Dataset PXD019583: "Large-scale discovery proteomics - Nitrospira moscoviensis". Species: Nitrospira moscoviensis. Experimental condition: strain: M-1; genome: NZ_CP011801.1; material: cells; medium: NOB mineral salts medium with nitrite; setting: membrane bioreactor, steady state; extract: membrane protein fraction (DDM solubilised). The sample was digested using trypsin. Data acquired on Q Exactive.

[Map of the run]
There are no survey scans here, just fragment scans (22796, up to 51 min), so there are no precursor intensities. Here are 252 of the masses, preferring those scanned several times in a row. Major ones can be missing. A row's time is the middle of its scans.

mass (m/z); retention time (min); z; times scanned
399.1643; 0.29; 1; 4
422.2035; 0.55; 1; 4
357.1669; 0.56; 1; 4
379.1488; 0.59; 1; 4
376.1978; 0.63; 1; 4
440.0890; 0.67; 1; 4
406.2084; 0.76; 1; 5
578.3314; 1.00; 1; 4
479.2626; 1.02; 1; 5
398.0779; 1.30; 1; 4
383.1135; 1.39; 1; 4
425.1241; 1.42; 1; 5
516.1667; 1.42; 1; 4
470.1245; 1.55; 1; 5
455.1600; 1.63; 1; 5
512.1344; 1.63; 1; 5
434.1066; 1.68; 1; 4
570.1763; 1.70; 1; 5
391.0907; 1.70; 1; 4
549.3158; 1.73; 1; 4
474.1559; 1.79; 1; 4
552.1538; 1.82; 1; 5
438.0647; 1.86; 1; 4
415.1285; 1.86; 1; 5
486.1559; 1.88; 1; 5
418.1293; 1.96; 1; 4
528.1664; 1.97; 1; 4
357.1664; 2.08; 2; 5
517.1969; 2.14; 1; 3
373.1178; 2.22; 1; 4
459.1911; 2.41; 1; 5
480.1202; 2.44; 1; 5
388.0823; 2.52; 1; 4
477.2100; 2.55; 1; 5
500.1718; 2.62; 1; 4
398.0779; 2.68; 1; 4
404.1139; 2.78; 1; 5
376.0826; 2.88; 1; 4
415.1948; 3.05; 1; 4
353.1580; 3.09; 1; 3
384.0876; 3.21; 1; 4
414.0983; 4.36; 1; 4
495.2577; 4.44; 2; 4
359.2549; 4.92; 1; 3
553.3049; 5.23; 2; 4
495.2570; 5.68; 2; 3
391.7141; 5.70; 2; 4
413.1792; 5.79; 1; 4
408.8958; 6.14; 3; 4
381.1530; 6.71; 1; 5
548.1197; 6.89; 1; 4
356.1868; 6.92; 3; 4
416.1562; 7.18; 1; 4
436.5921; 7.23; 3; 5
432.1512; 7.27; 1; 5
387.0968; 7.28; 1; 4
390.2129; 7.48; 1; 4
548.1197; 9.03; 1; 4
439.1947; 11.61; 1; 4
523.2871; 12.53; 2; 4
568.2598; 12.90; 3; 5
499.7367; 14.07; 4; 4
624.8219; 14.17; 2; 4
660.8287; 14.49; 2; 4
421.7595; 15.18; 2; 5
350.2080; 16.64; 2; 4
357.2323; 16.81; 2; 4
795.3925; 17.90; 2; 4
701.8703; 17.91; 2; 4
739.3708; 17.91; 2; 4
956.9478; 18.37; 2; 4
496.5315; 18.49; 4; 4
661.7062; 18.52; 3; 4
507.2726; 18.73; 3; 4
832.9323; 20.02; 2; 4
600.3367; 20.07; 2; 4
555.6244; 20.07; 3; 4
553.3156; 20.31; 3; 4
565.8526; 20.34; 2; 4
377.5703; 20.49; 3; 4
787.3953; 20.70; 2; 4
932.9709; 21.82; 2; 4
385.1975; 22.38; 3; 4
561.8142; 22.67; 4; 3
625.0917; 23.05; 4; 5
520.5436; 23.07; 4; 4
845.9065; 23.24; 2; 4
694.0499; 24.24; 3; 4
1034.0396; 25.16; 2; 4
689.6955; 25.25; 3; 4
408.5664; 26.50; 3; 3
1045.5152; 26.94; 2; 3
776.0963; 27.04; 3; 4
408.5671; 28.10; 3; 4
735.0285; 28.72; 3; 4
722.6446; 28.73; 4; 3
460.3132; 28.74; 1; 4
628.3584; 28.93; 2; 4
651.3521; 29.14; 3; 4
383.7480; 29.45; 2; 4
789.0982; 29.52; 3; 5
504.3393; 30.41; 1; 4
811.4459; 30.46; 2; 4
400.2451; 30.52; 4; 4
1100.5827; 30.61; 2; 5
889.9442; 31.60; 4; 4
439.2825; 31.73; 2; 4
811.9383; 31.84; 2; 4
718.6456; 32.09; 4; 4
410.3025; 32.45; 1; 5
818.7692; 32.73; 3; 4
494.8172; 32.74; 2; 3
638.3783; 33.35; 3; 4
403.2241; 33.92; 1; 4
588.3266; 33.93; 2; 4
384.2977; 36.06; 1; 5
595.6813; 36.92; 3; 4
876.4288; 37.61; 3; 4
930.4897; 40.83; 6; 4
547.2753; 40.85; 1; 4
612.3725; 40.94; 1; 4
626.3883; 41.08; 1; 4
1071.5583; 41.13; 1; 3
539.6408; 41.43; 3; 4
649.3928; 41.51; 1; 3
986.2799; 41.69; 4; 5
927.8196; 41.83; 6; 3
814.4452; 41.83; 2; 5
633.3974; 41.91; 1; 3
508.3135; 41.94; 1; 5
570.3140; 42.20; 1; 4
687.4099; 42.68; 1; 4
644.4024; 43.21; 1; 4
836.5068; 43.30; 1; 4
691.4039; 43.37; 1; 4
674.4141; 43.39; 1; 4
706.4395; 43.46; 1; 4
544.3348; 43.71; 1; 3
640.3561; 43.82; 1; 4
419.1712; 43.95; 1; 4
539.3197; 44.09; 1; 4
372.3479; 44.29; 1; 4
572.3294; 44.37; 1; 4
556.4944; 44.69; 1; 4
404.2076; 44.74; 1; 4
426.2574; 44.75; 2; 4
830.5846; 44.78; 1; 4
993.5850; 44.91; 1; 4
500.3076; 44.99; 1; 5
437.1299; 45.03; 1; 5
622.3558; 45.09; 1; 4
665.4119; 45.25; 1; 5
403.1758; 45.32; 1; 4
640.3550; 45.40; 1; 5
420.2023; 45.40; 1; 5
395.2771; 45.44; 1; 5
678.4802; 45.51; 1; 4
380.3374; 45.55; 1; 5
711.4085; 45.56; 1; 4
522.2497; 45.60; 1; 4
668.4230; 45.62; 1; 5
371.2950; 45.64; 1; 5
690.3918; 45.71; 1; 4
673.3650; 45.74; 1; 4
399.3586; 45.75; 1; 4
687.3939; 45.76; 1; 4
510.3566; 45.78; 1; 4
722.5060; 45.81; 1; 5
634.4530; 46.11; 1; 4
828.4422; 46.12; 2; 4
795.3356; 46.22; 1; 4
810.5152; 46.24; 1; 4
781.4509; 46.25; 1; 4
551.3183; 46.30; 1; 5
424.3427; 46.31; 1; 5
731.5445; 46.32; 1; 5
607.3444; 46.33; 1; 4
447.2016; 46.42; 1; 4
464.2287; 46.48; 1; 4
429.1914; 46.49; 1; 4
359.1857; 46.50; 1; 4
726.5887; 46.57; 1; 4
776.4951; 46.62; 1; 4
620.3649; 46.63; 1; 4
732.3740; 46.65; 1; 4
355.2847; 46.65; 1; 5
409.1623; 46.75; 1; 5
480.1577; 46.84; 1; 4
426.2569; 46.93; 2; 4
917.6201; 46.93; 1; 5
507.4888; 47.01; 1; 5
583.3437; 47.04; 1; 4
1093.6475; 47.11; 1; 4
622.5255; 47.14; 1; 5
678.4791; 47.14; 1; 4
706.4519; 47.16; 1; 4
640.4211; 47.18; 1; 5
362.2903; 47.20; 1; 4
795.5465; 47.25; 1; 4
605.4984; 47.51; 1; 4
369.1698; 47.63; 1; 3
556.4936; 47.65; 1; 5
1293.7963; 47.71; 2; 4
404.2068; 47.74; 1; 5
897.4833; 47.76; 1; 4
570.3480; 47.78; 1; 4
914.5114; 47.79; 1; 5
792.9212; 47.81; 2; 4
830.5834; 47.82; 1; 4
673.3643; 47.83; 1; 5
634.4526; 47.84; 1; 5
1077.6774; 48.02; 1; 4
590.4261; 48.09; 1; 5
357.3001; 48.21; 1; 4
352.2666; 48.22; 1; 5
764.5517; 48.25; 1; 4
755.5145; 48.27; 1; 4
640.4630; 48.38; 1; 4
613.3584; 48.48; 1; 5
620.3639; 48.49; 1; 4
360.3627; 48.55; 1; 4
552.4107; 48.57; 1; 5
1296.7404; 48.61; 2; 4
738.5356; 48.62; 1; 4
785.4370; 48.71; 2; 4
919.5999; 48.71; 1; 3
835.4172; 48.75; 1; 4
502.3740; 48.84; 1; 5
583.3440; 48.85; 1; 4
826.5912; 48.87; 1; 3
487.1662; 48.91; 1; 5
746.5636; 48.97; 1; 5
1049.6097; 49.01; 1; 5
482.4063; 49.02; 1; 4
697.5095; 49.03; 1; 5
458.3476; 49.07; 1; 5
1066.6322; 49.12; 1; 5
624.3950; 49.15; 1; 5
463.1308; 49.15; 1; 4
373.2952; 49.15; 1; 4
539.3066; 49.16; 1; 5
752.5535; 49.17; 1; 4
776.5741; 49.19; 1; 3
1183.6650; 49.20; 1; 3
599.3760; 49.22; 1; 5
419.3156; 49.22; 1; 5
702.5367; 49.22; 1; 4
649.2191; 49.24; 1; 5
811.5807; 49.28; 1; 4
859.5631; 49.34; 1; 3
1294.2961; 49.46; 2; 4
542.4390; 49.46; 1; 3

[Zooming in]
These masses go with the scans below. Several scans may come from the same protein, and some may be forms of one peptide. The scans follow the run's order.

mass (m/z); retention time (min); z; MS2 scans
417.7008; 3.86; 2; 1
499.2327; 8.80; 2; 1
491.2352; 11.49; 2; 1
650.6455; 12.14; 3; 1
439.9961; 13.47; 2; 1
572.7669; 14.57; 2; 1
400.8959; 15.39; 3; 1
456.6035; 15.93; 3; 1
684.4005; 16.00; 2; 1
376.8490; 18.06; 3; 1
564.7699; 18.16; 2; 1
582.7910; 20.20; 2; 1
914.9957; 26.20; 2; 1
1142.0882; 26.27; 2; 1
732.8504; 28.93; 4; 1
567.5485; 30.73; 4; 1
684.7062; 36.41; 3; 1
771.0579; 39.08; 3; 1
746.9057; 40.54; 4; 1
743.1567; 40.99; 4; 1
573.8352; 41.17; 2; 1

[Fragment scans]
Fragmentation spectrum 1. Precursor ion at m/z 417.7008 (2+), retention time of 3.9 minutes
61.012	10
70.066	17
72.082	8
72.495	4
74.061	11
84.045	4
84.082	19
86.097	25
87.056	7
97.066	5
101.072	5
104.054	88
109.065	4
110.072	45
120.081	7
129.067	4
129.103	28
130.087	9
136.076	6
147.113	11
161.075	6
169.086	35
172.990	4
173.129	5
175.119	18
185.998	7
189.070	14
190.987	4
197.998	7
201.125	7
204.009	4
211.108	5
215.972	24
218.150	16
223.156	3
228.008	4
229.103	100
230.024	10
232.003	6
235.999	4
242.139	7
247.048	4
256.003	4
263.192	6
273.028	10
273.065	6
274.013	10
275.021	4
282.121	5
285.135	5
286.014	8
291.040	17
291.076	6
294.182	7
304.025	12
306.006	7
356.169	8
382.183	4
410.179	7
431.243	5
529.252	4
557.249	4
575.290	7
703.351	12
Ions assigned:
  84.08 immonium K-NH3
  104.05 immonium M
  110.07 immonium H
  120.08 immonium F
  129.10 y1-H2O
  130.09 y1-NH3
  147.11 y1
  161.08 a2
  189.07 b2
  282.12 int GSH
  294.18 y2
  431.24 y3
  575.29 y5
  703.35 y7
Interpretation: MGAGSHFK (confidence 85%); else another sequence or form (confidence 15%)

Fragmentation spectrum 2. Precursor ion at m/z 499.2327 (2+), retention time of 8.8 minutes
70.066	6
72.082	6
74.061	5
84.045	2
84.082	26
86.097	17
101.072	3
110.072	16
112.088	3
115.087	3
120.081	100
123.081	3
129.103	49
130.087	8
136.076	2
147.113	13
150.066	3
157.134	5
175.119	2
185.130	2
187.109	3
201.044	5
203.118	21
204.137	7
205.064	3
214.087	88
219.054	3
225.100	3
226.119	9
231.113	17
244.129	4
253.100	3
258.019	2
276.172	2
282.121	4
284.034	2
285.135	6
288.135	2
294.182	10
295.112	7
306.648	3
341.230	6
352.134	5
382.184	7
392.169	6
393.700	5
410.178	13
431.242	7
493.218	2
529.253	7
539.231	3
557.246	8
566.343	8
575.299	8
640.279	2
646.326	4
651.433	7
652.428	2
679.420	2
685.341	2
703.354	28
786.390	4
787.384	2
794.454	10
Relative to scan 1, this peptide measures about 163.06 Da heavier. Shared peaks include scan 1's y1, y2, y3, y5 and y7. Shifted by that mass: that scan's b2 to 352.13 (b3 here).
Ions assigned:
  84.08 immonium K-NH3
  110.07 immonium H
  120.08 immonium F
  129.10 y1-H2O
  130.09 y1-NH3
  147.11 y1
  231.11 b2-CH4SO
  276.17 y2-H2O
  282.12 int GSH
  288.14 b3-CH4SO
  294.18 y2
  295.11 b2
  352.13 b3
  431.24 y3
  575.30 y5
  685.34 y7-H2O
  703.35 y7
  786.39 y8-CH4SO
Interpretation: FM[Oxidation]GAGSHFK (confidence 99%)

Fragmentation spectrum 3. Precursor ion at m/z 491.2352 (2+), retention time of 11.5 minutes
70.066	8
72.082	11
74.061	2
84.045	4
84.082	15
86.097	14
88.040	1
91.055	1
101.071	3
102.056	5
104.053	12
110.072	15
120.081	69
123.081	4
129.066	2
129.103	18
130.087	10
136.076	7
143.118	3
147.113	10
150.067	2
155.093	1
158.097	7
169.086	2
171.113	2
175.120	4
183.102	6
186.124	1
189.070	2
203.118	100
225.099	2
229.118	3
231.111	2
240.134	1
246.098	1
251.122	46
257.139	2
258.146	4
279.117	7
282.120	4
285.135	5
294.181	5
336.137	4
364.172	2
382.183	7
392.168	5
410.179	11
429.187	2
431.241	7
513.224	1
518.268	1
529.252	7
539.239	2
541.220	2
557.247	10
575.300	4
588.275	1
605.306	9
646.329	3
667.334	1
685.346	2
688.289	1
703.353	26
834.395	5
Relative to scan 2, this peptide measures about 16.00 Da lighter. Recurring here: scan 2's y1, y2, y3, y5 and y7. Shifted by that mass: scan 2's b2 to 279.12, b3 to 336.14.
Ions assigned:
  84.08 immonium K-NH3
  101.07 int GA-CO
  104.05 immonium M
  110.07 immonium H
  120.08 immonium F
  129.07 int GA
  129.10 y1-H2O
  130.09 y1-NH3
  147.11 y1
  189.07 int MG
  225.10 int SH
  251.12 a2
  257.14 int HF-CO
  279.12 b2
  282.12 int GSH
  285.14 int HF
  294.18 y2
  336.14 b3
  429.19 int GSHF
  431.24 y3
  518.27 y4
  575.30 y5
  646.33 y6
  685.35 y7-H2O
  688.29 b7
  703.35 y7
  834.40 y8
Interpretation: FMGAGSHFK (confidence 99%)

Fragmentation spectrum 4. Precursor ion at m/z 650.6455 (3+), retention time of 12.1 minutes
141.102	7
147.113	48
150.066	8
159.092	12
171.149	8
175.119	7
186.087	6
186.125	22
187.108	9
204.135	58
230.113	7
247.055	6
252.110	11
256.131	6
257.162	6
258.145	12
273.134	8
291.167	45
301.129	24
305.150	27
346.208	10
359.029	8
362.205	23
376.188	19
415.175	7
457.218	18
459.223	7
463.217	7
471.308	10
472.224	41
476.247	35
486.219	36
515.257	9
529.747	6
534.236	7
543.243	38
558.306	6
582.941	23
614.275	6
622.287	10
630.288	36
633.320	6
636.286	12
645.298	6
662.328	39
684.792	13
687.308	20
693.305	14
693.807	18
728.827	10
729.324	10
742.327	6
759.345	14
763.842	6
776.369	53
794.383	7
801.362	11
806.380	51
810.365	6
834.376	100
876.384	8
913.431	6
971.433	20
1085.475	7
Ions assigned: no assignments
Interpretation: none found

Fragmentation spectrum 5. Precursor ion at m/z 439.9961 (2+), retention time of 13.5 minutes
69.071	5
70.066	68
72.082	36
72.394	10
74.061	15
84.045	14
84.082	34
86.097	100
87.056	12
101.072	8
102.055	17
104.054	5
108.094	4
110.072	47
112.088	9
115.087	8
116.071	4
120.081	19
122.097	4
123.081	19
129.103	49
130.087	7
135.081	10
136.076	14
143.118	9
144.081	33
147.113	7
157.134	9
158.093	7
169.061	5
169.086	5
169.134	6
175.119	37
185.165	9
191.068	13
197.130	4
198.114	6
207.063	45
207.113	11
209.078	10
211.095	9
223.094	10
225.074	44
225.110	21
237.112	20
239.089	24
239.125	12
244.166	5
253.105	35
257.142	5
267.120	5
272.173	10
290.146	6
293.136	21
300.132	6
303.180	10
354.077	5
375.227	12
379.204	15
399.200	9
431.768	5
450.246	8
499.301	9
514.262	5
Ions assigned: no assignments
Interpretation: no peptide assigned

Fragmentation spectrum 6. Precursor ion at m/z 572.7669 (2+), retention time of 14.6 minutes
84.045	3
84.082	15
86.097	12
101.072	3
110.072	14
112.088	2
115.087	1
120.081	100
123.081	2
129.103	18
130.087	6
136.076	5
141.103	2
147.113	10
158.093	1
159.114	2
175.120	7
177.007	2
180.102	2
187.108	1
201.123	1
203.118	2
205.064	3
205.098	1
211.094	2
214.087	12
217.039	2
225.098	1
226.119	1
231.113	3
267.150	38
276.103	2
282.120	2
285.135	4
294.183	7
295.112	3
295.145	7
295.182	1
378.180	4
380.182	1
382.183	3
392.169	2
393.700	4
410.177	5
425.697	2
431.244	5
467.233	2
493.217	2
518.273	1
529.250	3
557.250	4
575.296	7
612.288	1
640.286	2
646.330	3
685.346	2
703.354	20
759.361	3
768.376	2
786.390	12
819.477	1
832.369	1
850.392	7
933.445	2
Compared with scan 2, this peptide measures about 147.07 Da heavier. Shared peaks include scan 2's y1, y2, y3, y5 and y7.
Ions assigned:
  84.08 immonium K-NH3
  110.07 immonium H
  120.08 immonium F
  129.10 y1-H2O
  130.09 y1-NH3
  147.11 y1
  205.06 int M[Oxidation]G
  225.10 int SH
  267.15 a2
  276.10 int M[Oxidation]GA
  282.12 int GSH
  285.14 int HF
  294.18 y2
  295.11 int FM[Oxidation]
  295.15 b2
  378.18 b3-CH4SO
  393.70 y8-CH4SO++
  425.70 y8++
  431.24 y3
  518.27 y4
  575.30 y5
  646.33 y6
  685.35 y7-H2O
  703.35 y7
  786.39 y8-CH4SO
  832.37 y8-H2O
  850.39 y8
Interpretation: FFM[Oxidation]GAGSHFK (confidence 99%)

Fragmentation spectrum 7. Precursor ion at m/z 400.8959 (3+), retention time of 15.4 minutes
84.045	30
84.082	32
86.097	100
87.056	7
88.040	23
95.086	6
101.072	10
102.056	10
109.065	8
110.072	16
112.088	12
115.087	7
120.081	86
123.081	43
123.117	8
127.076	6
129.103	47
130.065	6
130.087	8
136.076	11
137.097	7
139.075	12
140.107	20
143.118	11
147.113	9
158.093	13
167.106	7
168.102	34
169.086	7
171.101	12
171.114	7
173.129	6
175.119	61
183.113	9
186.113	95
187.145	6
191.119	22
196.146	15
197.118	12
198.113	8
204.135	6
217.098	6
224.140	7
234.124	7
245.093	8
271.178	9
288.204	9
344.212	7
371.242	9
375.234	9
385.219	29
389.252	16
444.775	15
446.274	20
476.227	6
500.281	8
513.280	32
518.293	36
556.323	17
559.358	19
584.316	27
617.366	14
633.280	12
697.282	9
Ions assigned:
  84.05 immonium E-H2O
  86.10 immonium L/I
  88.04 immonium D
  101.07 immonium Q
  102.06 immonium E
  112.09 immonium R-NH3
  158.09 y1-NH3
  175.12 y1
  271.18 y2-NH3
  288.20 y2
  371.24 y3-H2O
  385.22 b3
  389.25 y3
  500.28 y4-H2O
  513.28 b4
  518.29 y4
  556.32 a5
  584.32 b5
  617.37 y5
Interpretation: RIDQAVETLR (confidence 99%)

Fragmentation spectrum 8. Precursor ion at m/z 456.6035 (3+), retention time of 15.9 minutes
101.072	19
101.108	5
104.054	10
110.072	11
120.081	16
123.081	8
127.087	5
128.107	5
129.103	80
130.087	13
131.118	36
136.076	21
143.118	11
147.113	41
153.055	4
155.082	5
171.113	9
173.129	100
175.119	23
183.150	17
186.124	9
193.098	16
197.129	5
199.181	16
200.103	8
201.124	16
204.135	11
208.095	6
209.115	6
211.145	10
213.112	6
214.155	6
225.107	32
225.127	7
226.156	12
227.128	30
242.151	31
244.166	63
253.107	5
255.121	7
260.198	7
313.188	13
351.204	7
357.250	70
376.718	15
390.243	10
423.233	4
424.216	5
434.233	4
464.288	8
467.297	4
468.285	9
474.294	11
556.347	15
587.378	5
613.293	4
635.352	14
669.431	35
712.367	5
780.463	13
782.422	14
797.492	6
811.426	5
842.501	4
Ions assigned:
  101.11 immonium K
  129.10 y1-H2O
  130.09 y1-NH3
  147.11 y1
  173.13 a2
  201.12 b2
  226.16 y2-H2O
  244.17 y2
  313.19 int NVV
  357.25 y3
  669.43 y6
Interpretation: SLDGPTKNVVIPK (confidence 90%)

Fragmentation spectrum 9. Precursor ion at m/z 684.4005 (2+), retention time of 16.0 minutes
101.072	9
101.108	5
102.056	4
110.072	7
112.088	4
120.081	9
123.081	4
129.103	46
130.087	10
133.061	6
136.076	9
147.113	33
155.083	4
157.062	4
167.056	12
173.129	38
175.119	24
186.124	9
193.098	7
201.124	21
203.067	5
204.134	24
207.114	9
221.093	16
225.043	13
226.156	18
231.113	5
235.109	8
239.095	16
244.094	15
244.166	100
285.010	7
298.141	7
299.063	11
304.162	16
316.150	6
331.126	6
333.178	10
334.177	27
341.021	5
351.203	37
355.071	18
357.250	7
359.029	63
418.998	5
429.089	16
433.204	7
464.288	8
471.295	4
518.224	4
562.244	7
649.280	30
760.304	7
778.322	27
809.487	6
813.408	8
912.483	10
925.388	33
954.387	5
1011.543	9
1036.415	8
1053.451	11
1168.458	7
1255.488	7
The same neutral mass as scan 8, in a different charge state and at about the same time. The peaks in common include scan 8's b2, y1, y2 and y3.
Ions assigned:
  101.11 immonium K
  129.10 y1-H2O
  130.09 y1-NH3
  147.11 y1
  173.13 a2
  201.12 b2
  226.16 y2-H2O
  244.17 y2
  298.14 b3-H2O
  316.15 b3
  357.25 y3
  813.41 b8
  912.48 b9
  1011.54 b10
Interpretation: SLDGPTKNVVIPK (confidence 99%)
Another precursor seems to contribute: LSDQFESEEER, charge 2, m/z 684.80; its peaks: y1 175.12, y2 304.16, y3 433.20, y4 562.24, y5 649.28, y6 778.32, y7 925.39, y8 1053.45

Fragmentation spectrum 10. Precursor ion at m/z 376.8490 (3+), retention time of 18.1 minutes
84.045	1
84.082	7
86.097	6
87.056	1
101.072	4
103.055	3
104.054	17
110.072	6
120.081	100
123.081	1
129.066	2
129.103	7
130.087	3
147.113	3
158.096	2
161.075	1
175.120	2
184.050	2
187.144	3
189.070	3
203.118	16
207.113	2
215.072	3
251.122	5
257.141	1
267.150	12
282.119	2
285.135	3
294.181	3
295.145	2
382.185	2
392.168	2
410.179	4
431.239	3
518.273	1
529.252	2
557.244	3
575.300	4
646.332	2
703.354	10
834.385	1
Against scan 6, this peptide measures about 15.99 Da lighter. The peaks in common include that scan's b2, y1, y2, y3, y4, y5, y6 and y7.
Ions assigned:
  84.08 immonium K-NH3
  101.07 int GA-CO
  104.05 immonium M
  110.07 immonium H
  120.08 immonium F
  129.07 int GA
  129.10 y1-H2O
  130.09 y1-NH3
  147.11 y1
  161.08 int MG-CO
  189.07 int MG
  257.14 int HF-CO
  267.15 a2
  282.12 int GSH
  285.14 int HF
  294.18 y2
  295.15 b2
  431.24 y3
  518.27 y4
  575.30 y5
  646.33 y6
  703.35 y7
Interpretation: FFMGAGSHFK (confidence 99%)

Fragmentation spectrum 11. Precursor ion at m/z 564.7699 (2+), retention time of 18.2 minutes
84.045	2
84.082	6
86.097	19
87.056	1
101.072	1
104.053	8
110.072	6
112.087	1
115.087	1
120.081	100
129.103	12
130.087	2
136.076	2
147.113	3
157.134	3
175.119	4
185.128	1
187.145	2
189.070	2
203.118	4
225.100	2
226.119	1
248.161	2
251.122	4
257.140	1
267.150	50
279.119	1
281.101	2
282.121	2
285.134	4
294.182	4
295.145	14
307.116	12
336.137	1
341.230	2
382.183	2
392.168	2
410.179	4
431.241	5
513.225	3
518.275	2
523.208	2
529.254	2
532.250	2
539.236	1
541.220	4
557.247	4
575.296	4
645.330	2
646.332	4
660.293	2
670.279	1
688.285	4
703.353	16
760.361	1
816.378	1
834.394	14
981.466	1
The same neutral mass as scan 10, in a different charge state and at about the same time. The peaks in common include scan 10's b2, y1, y2, y3, y4, y5, y6 and y7.
Ions assigned:
  84.08 immonium K-NH3
  104.05 immonium M
  110.07 immonium H
  120.08 immonium F
  129.10 y1-H2O
  130.09 y1-NH3
  147.11 y1
  189.07 int MG
  225.10 int SH
  251.12 int FM-CO
  257.14 int HF-CO
  267.15 a2
  279.12 int FM
  282.12 int GSH
  285.13 int HF
  294.18 y2
  295.15 b2
  336.14 int FMG
  431.24 y3
  518.28 y4
  575.30 y5
  646.33 y6
  703.35 y7
  816.38 y8-H2O
  834.39 y8
  981.47 y9
Interpretation: FFMGAGSHFK (confidence 99%)

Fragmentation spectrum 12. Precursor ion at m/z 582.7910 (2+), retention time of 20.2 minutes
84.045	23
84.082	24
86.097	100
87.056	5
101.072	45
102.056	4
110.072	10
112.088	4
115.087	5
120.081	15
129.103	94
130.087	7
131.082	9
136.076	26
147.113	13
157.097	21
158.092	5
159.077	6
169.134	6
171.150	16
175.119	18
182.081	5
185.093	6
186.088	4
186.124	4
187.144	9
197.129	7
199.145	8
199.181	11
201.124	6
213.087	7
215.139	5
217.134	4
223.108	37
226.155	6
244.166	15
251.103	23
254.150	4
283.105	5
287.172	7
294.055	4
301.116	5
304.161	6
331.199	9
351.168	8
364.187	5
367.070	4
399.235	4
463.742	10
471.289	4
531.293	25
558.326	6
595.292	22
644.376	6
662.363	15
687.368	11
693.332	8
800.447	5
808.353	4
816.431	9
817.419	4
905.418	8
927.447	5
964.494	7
Ions assigned:
  84.05 immonium Q-NH3
  84.08 immonium K-NH3
  86.10 immonium L/I
  101.07 immonium Q
  120.08 immonium F
  129.10 a2
  130.09 y1-NH3
  147.11 y1
  157.10 b2
  287.17 y3-CH4SO
  301.12 int QGD
  351.17 y3
  531.29 y5-CH4SO
  595.29 y5
  644.38 y6-CH4SO
Interpretation: GVQGDLPFGM[Oxidation]K (confidence 90%)
Another precursor seems to contribute: SYLIEAGVSPK, charge 2, m/z 582.32; its peaks: y2 244.17, b2 251.10, y3 331.20, b3 364.19, y6 558.33, y7 687.37, y8 800.45

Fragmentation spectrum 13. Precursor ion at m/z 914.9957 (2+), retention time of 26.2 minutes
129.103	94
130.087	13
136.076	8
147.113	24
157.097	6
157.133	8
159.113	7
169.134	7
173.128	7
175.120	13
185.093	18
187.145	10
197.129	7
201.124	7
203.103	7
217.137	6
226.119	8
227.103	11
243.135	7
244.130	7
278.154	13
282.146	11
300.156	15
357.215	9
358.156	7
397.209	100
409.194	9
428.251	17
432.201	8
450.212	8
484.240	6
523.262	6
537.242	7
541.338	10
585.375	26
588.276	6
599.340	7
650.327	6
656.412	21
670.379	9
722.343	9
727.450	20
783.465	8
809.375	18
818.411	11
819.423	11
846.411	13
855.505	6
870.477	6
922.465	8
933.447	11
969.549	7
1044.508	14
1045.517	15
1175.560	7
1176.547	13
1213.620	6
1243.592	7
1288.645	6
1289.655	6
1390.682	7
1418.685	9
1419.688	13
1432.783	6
Ions assigned:
  157.13 a2
  185.09 y2-H2O
  203.10 y2
  226.12 int PAG
  282.15 y3-H2O
  300.16 y3
  357.22 int LKD
  397.21 y4
  428.25 b4
  450.21 int PAGHS
  484.24 y5
  541.34 b5
  670.38 b6
  783.47 b7
  846.41 y9
  870.48 y17-H2O++
  933.45 y10
  1288.65 y13
  1289.66 y13 13C
  1432.78 b14
Interpretation: ALKDLEILSPAGHSPPSP (confidence 99%)
Another precursor seems to contribute: VTNNSSGEHGFLLTADENQAAPTVLR, charge 3, m/z 914.46; its peaks: y1 175.12, b2 201.12, y5 585.38, y6 656.41, y7 727.45, y8 855.51, y9 969.55, y11 1213.62

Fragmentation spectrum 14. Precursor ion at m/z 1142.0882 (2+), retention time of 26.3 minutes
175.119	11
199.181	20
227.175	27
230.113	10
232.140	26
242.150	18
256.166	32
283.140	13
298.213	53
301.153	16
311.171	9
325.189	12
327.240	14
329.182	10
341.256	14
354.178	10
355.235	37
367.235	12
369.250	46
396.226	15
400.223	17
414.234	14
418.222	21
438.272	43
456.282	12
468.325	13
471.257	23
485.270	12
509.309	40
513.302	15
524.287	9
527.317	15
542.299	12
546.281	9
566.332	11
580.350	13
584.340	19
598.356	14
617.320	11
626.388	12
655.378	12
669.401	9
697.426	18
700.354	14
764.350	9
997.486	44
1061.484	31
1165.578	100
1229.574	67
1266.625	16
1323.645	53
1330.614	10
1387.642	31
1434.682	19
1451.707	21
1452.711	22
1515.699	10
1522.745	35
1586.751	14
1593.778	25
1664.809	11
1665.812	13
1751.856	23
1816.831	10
Ions assigned:
  175.12 y1
  199.18 a2
  227.18 b2
  230.11 int SAA
  232.14 y2
  242.15 int AAV
  256.17 int IAA
  298.21 b3
  301.15 int SAAA
  329.18 int AAVS
  341.26 a4
  355.24 int IAAV
  369.25 b4
  418.22 y3
  468.33 b5
  546.28 y4
  617.32 y5
  626.39 b7
  697.43 b8
  700.35 y6-CH4SO
  764.35 y6
  997.49 y9-CH4SO
  1061.48 y9
  1165.58 y11-CH4SO
  1229.57 y11
  1266.63 y12-CH4SO
  1323.65 y13-CH4SO
  1330.61 y12
  1387.64 y13
  1451.71 y14-CH4SO
  1452.71 y14-CH4SO 13C
  1515.70 y14
  1522.75 y15-CH4SO
  1586.75 y15
  1593.78 y16-CH4SO
  1664.81 y17-CH4SO
  1665.81 y17-CH4SO 13C
  1751.86 y18-CH4SO
Interpretation: IIAAVSAAAQGTPAPAEM[Oxidation]AQWGR (confidence 99%)

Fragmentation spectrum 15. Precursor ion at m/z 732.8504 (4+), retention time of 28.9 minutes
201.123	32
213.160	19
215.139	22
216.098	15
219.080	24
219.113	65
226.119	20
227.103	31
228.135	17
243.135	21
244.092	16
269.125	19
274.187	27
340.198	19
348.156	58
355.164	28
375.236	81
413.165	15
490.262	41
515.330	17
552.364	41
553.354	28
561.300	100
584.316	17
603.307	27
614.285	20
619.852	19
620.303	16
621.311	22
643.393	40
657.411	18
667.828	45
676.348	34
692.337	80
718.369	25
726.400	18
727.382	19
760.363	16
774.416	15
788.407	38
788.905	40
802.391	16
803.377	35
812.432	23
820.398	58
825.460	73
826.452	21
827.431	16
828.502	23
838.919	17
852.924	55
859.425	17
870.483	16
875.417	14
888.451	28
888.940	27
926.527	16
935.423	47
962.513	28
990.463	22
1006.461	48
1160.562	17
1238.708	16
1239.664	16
Ions assigned:
  201.12 int TV
  215.14 int IE-CO
  216.10 int EN-CO
  219.08 int AM[Oxidation]
  243.14 int IE
  244.09 int EN
  274.19 y2
  375.24 y3
  490.26 y4
  561.30 y5
  584.32 b5
  603.31 b11++
  667.83 b12++
  692.34 y6
  726.40 b7
  788.41 b14++
  788.91 b14++ 13C
  802.39 y7-H2O
  803.38 y7-NH3
  820.40 y7
  825.46 b8
  852.92 b15++
  888.45 b16++
  935.42 y8
  962.51 b9
  1006.46 y9
Interpretation: ANRIEAAVHENEQIEAM[Oxidation]ADQMADTVR (confidence 99%)

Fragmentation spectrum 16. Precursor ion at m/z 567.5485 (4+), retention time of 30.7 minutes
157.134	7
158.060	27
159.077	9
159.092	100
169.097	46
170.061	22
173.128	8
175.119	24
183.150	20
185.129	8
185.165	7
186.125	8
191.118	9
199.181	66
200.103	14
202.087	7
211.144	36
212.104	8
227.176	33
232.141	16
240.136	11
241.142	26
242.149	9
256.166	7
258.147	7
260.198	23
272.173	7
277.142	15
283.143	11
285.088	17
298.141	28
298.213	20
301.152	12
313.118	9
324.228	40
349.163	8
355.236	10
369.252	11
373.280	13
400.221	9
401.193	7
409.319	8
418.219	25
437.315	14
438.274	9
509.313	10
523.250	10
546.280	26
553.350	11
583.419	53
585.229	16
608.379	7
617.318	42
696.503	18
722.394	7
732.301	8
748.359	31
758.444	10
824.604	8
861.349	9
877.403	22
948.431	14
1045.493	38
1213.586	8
Against scan 14, the neutral mass is about 16.00 Da lighter. Shared peaks include that scan's b2, b3, b4, y1, y2, y3, y4 and y5. Shifted by that mass: scan 14's y6 to 748.36, y9 to 1045.49, y11 to 1213.59.
Ions assigned:
  157.13 int IA-CO
  159.08 int SA
  159.09 immonium W
  169.10 int PA
  175.12 y1
  185.13 int IA
  199.18 a2
  200.10 int AQ
  227.18 b2
  232.14 y2
  240.14 int APA
  242.15 int AAV
  256.17 int IAA
  258.15 int AVS
  298.14 int PAE
  298.21 b3
  301.15 int SAAA
  355.24 int IAAV
  369.25 b4
  401.19 y3-NH3
  418.22 y3
  523.25 y9++
  546.28 y4
  608.38 b7-H2O
  617.32 y5
  748.36 y6
  877.40 y7
  948.43 y8
  1045.49 y9
  1213.59 y11
Interpretation: IIAAVSAAAQGTPAPAEMAQWGR (confidence 99%)

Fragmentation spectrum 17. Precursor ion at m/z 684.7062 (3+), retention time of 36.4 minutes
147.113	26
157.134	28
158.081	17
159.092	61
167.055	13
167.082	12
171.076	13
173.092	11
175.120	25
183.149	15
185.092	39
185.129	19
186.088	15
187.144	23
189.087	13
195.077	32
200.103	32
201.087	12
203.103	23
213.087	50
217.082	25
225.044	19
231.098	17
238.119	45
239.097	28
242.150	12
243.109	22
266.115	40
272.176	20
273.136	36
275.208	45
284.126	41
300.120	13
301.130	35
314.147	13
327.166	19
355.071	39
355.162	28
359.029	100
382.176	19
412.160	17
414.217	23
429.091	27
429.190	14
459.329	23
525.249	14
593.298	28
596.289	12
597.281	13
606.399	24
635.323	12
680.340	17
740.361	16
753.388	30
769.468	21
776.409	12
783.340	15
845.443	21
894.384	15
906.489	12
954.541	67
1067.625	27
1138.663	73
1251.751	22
Ions assigned:
  147.11 y1
  159.09 immonium W
  203.10 a2
  213.09 b2-H2O
  231.10 b2
  242.15 int ALG
  275.21 y2
  284.13 b3-H2O
  314.15 int AQN
  355.16 b4-H2O
  382.18 int YFA
  414.22 int NWI
  429.19 int QNW
  459.33 y4
  606.40 y5
  769.47 y6
  783.34 b7-H2O
  954.54 y8
  1067.63 y9
  1138.66 y10
  1251.75 y11
Interpretation: ETAAQNWIALGQYFAIKK (confidence 99%)

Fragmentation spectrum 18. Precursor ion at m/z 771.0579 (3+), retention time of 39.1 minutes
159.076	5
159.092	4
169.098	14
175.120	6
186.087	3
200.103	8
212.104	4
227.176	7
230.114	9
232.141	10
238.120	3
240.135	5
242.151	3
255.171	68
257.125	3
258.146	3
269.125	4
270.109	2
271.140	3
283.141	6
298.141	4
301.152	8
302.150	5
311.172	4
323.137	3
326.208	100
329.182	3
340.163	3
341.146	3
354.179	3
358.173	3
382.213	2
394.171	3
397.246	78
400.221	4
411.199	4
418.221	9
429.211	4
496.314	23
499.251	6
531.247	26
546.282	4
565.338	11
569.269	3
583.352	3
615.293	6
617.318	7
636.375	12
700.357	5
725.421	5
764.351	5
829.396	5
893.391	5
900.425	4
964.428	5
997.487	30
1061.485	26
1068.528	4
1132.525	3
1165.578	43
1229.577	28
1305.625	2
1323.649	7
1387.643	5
Against scan 14, this peptide measures about 27.99 Da heavier. The peaks in common include that scan's y2, y3, y4, y5, y6, y9, y11 and y13. Moved by the same mass: scan 14's b2 to 255.17, b3 to 326.21, b4 to 397.25, b5 to 496.31, b8 to 725.42.
Ions assigned:
  159.08 int SA
  159.09 immonium W
  169.10 int PA
  175.12 y1
  186.09 int QG
  200.10 int AQ
  212.10 int SAA-H2O
  227.18 a2
  230.11 int SAA
  232.14 y2
  240.14 int APA
  242.15 int AAV
  255.17 b2
  257.13 int AQG
  258.15 int AVS
  271.14 int AAQ
  298.14 int PAE
  301.15 int SAAA
  326.21 b3
  329.18 int AAVS
  358.17 int AQGT
  397.25 b4
  418.22 y3
  496.31 b5
  499.25 y9-CH4SO++
  531.25 y9++
  546.28 y4
  565.34 b6-H2O
  583.35 b6
  615.29 y11++
  617.32 y5
  636.38 b7-H2O
  700.36 y6-CH4SO
  725.42 b8
  764.35 y6
  829.40 y16++
  893.39 y7
  964.43 y8
  997.49 y9-CH4SO
  1061.49 y9
  1068.53 y10-CH4SO
  1132.53 y10
  1165.58 y11-CH4SO
  1229.58 y11
  1323.65 y13-CH4SO
  1387.64 y13
Interpretation: [Formyl]-IIAAVSAAAQGTPAPAEM[Oxidation]AQWGR (confidence 90%)

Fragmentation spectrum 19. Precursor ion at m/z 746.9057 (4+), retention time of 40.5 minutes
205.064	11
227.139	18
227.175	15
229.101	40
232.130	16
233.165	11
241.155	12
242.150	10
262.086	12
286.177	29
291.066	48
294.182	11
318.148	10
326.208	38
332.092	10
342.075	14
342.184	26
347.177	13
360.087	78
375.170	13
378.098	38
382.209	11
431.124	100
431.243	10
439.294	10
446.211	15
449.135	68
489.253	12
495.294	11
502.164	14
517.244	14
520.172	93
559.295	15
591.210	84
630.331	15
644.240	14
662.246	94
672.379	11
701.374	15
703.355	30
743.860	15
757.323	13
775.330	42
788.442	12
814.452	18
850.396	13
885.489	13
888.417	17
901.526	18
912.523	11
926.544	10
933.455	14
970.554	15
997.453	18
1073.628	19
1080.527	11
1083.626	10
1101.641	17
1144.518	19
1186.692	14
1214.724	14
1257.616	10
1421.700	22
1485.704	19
Against scan 6, the neutral mass is about 1840.07 Da heavier. The peaks in common include scan 6's y2, y3, y7 and y8.
Ions assigned:
  286.18 b3
  294.18 y2
  431.24 y3
  703.36 y7
  850.40 y8
  912.52 b17-NH3++
  926.54 b9
  933.46 y9-CH4SO
  997.45 y9
  1073.63 b10
  1080.53 y10-CH4SO
  1144.52 y10
  1186.69 b11
  1257.62 y11
  1421.70 y13-CH4SO
  1485.70 y13
Interpretation: TALLASRVNFLLSIPMLFFM[Oxidation]GAGSHFK (confidence 90%)

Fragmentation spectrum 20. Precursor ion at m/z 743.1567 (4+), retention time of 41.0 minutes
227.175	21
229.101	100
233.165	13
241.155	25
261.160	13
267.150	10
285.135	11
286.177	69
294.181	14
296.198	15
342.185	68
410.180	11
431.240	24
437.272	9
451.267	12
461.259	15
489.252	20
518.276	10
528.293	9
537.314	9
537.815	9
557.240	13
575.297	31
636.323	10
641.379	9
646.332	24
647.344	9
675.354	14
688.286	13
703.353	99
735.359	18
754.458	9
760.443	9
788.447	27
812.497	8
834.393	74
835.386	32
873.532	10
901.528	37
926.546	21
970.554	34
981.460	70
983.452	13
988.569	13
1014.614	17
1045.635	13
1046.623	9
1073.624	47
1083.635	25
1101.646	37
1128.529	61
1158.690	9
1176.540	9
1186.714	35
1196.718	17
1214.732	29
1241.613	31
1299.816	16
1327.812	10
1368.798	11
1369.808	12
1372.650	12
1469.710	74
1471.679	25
Ions assigned:
  227.18 int LL
  229.10 int PM
  233.17 int FL-CO
  261.16 int FL
  285.14 int HF
  286.18 b3
  294.18 y2
  342.19 int IPM
  431.24 y3
  489.25 int PMLF
  518.28 y4
  537.31 b10++
  537.82 b10++ 13C
  575.30 y5
  636.32 int PMLFF
  641.38 b12-H2O++
  646.33 y6
  703.35 y7
  735.36 y13++
  812.50 b8
  834.39 y8
  926.55 b9
  981.46 y9
  1073.62 b10
  1128.53 y10
  1186.71 b11
  1241.61 y11
  1368.80 b13-H2O
  1369.81 b13-H2O 13C
  1372.65 y12
  1469.71 y13
Interpretation: TALLASRVNFLLSIPMLFFMGAGSHFK with an M+1 precursor (confidence 99%)

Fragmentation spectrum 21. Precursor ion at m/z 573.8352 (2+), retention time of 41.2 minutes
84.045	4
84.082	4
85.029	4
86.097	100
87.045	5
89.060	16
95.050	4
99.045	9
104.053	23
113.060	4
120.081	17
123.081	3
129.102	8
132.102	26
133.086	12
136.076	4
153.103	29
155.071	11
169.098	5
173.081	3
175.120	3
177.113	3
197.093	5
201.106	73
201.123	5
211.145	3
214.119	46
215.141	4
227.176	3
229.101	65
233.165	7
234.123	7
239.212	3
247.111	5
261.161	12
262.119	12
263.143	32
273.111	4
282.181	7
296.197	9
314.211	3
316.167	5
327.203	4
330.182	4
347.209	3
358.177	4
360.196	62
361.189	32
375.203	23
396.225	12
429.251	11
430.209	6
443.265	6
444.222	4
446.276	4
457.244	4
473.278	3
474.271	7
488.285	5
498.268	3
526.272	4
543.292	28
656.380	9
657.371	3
Ions assigned:
  86.10 immonium L/I
  104.05 immonium M
  120.08 immonium F
  132.10 y1
  197.09 b2-NH3
  201.11 int PM-CO
  201.12 int LS
  211.15 int IP
  214.12 b2
  227.18 int LL
  229.10 int PM
  233.17 int FL-CO
  234.12 int NF-CO
  261.16 int FL
  262.12 int NF
  263.14 y2
  296.20 int LLS-H2O
  314.21 int LLS
  360.20 y3
  361.19 b3
  375.20 int NFL
  446.28 a4
  457.24 b4-NH3
  473.28 y4
  474.27 b4
  488.29 int NFLL
  656.38 b6-H2O
Interpretation: VNFLLSIPML (confidence 99%)

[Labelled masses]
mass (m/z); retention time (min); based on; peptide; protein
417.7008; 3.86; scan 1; MGAGSHFK; Urate oxidase N-terminal domain-containing protein (A0A0K2GHX6)
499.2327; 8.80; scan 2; FM[Oxidation]GAGSHFK; Urate oxidase N-terminal domain-containing protein (A0A0K2GHX6)
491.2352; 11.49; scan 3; FMGAGSHFK; Urate oxidase N-terminal domain-containing protein (A0A0K2GHX6)
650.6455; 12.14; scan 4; unassigned; -
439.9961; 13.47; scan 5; unassigned; -
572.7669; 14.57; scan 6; FFM[Oxidation]GAGSHFK; Urate oxidase N-terminal domain-containing protein (A0A0K2GHX6)
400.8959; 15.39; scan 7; RIDQAVETLR; Nuclear transport factor 2 family protein (A0A0K2GIX1)
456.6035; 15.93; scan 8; SLDGPTKNVVIPK; Urate oxidase N-terminal domain-containing protein (A0A0K2GHX6)
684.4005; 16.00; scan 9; SLDGPTKNVVIPK; Urate oxidase N-terminal domain-containing protein (A0A0K2GHX6)
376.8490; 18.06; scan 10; FFMGAGSHFK; Urate oxidase N-terminal domain-containing protein (A0A0K2GHX6)
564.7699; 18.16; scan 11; FFMGAGSHFK; Urate oxidase N-terminal domain-containing protein (A0A0K2GHX6)
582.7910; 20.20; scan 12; GVQGDLPFGM[Oxidation]K; Nuclear transport factor 2 family protein (A0A0K2GIX1)
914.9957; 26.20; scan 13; ALKDLEILSPAGHSPPSP; Tetratricopeptide repeat protein (A0A0K2GGZ1)
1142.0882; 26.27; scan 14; IIAAVSAAAQGTPAPAEM[Oxidation]AQWGR; Urate oxidase N-terminal domain-containing protein (A0A0K2GHX6)
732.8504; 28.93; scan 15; ANRIEAAVHENEQIEAM[Oxidation]ADQMADTVR; Tetratricopeptide repeat protein (A0A0K2GGZ1)
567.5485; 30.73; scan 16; IIAAVSAAAQGTPAPAEMAQWGR; Urate oxidase N-terminal domain-containing protein (A0A0K2GHX6)
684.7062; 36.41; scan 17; ETAAQNWIALGQYFAIKK; Tetratricopeptide repeat protein (A0A0K2GGZ1)
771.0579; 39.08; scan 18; [Formyl]-IIAAVSAAAQGTPAPAEM[Oxidation]AQWGR; Urate oxidase N-terminal domain-containing protein (A0A0K2GHX6)
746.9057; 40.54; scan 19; TALLASRVNFLLSIPMLFFM[Oxidation]GAGSHFK; Urate oxidase N-terminal domain-containing protein (A0A0K2GHX6)
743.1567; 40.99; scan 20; TALLASRVNFLLSIPMLFFMGAGSHFK with an M+1 precursor; Urate oxidase N-terminal domain-containing protein (A0A0K2GHX6)
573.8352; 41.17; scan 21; VNFLLSIPML; Urate oxidase N-terminal domain-containing protein (A0A0K2GHX6)

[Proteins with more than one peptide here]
- Scans 1, 2, 3, 6, 8, 9, 10, 11, 14, 16, 18, 19, 20 and 21: 7 peptides of Urate oxidase N-terminal domain-containing protein (NITMOv2_4065, A0A0K2GHX6). These scans cover residues 71-83 and 146-195 of its 195 residues.
- Scans 7 and 12: 2 peptides of Nuclear transport factor 2 family protein (NITMOv2_4187, A0A0K2GIX1). These scans cover residues 44-53 and 146-156 of its 172 residues.
- Scans 13, 15 and 17: 3 peptides of Tetratricopeptide repeat protein (NITMOv2_3816, A0A0K2GGZ1). These scans cover residues 47-72, 95-112 and 143-160 of its 160 residues.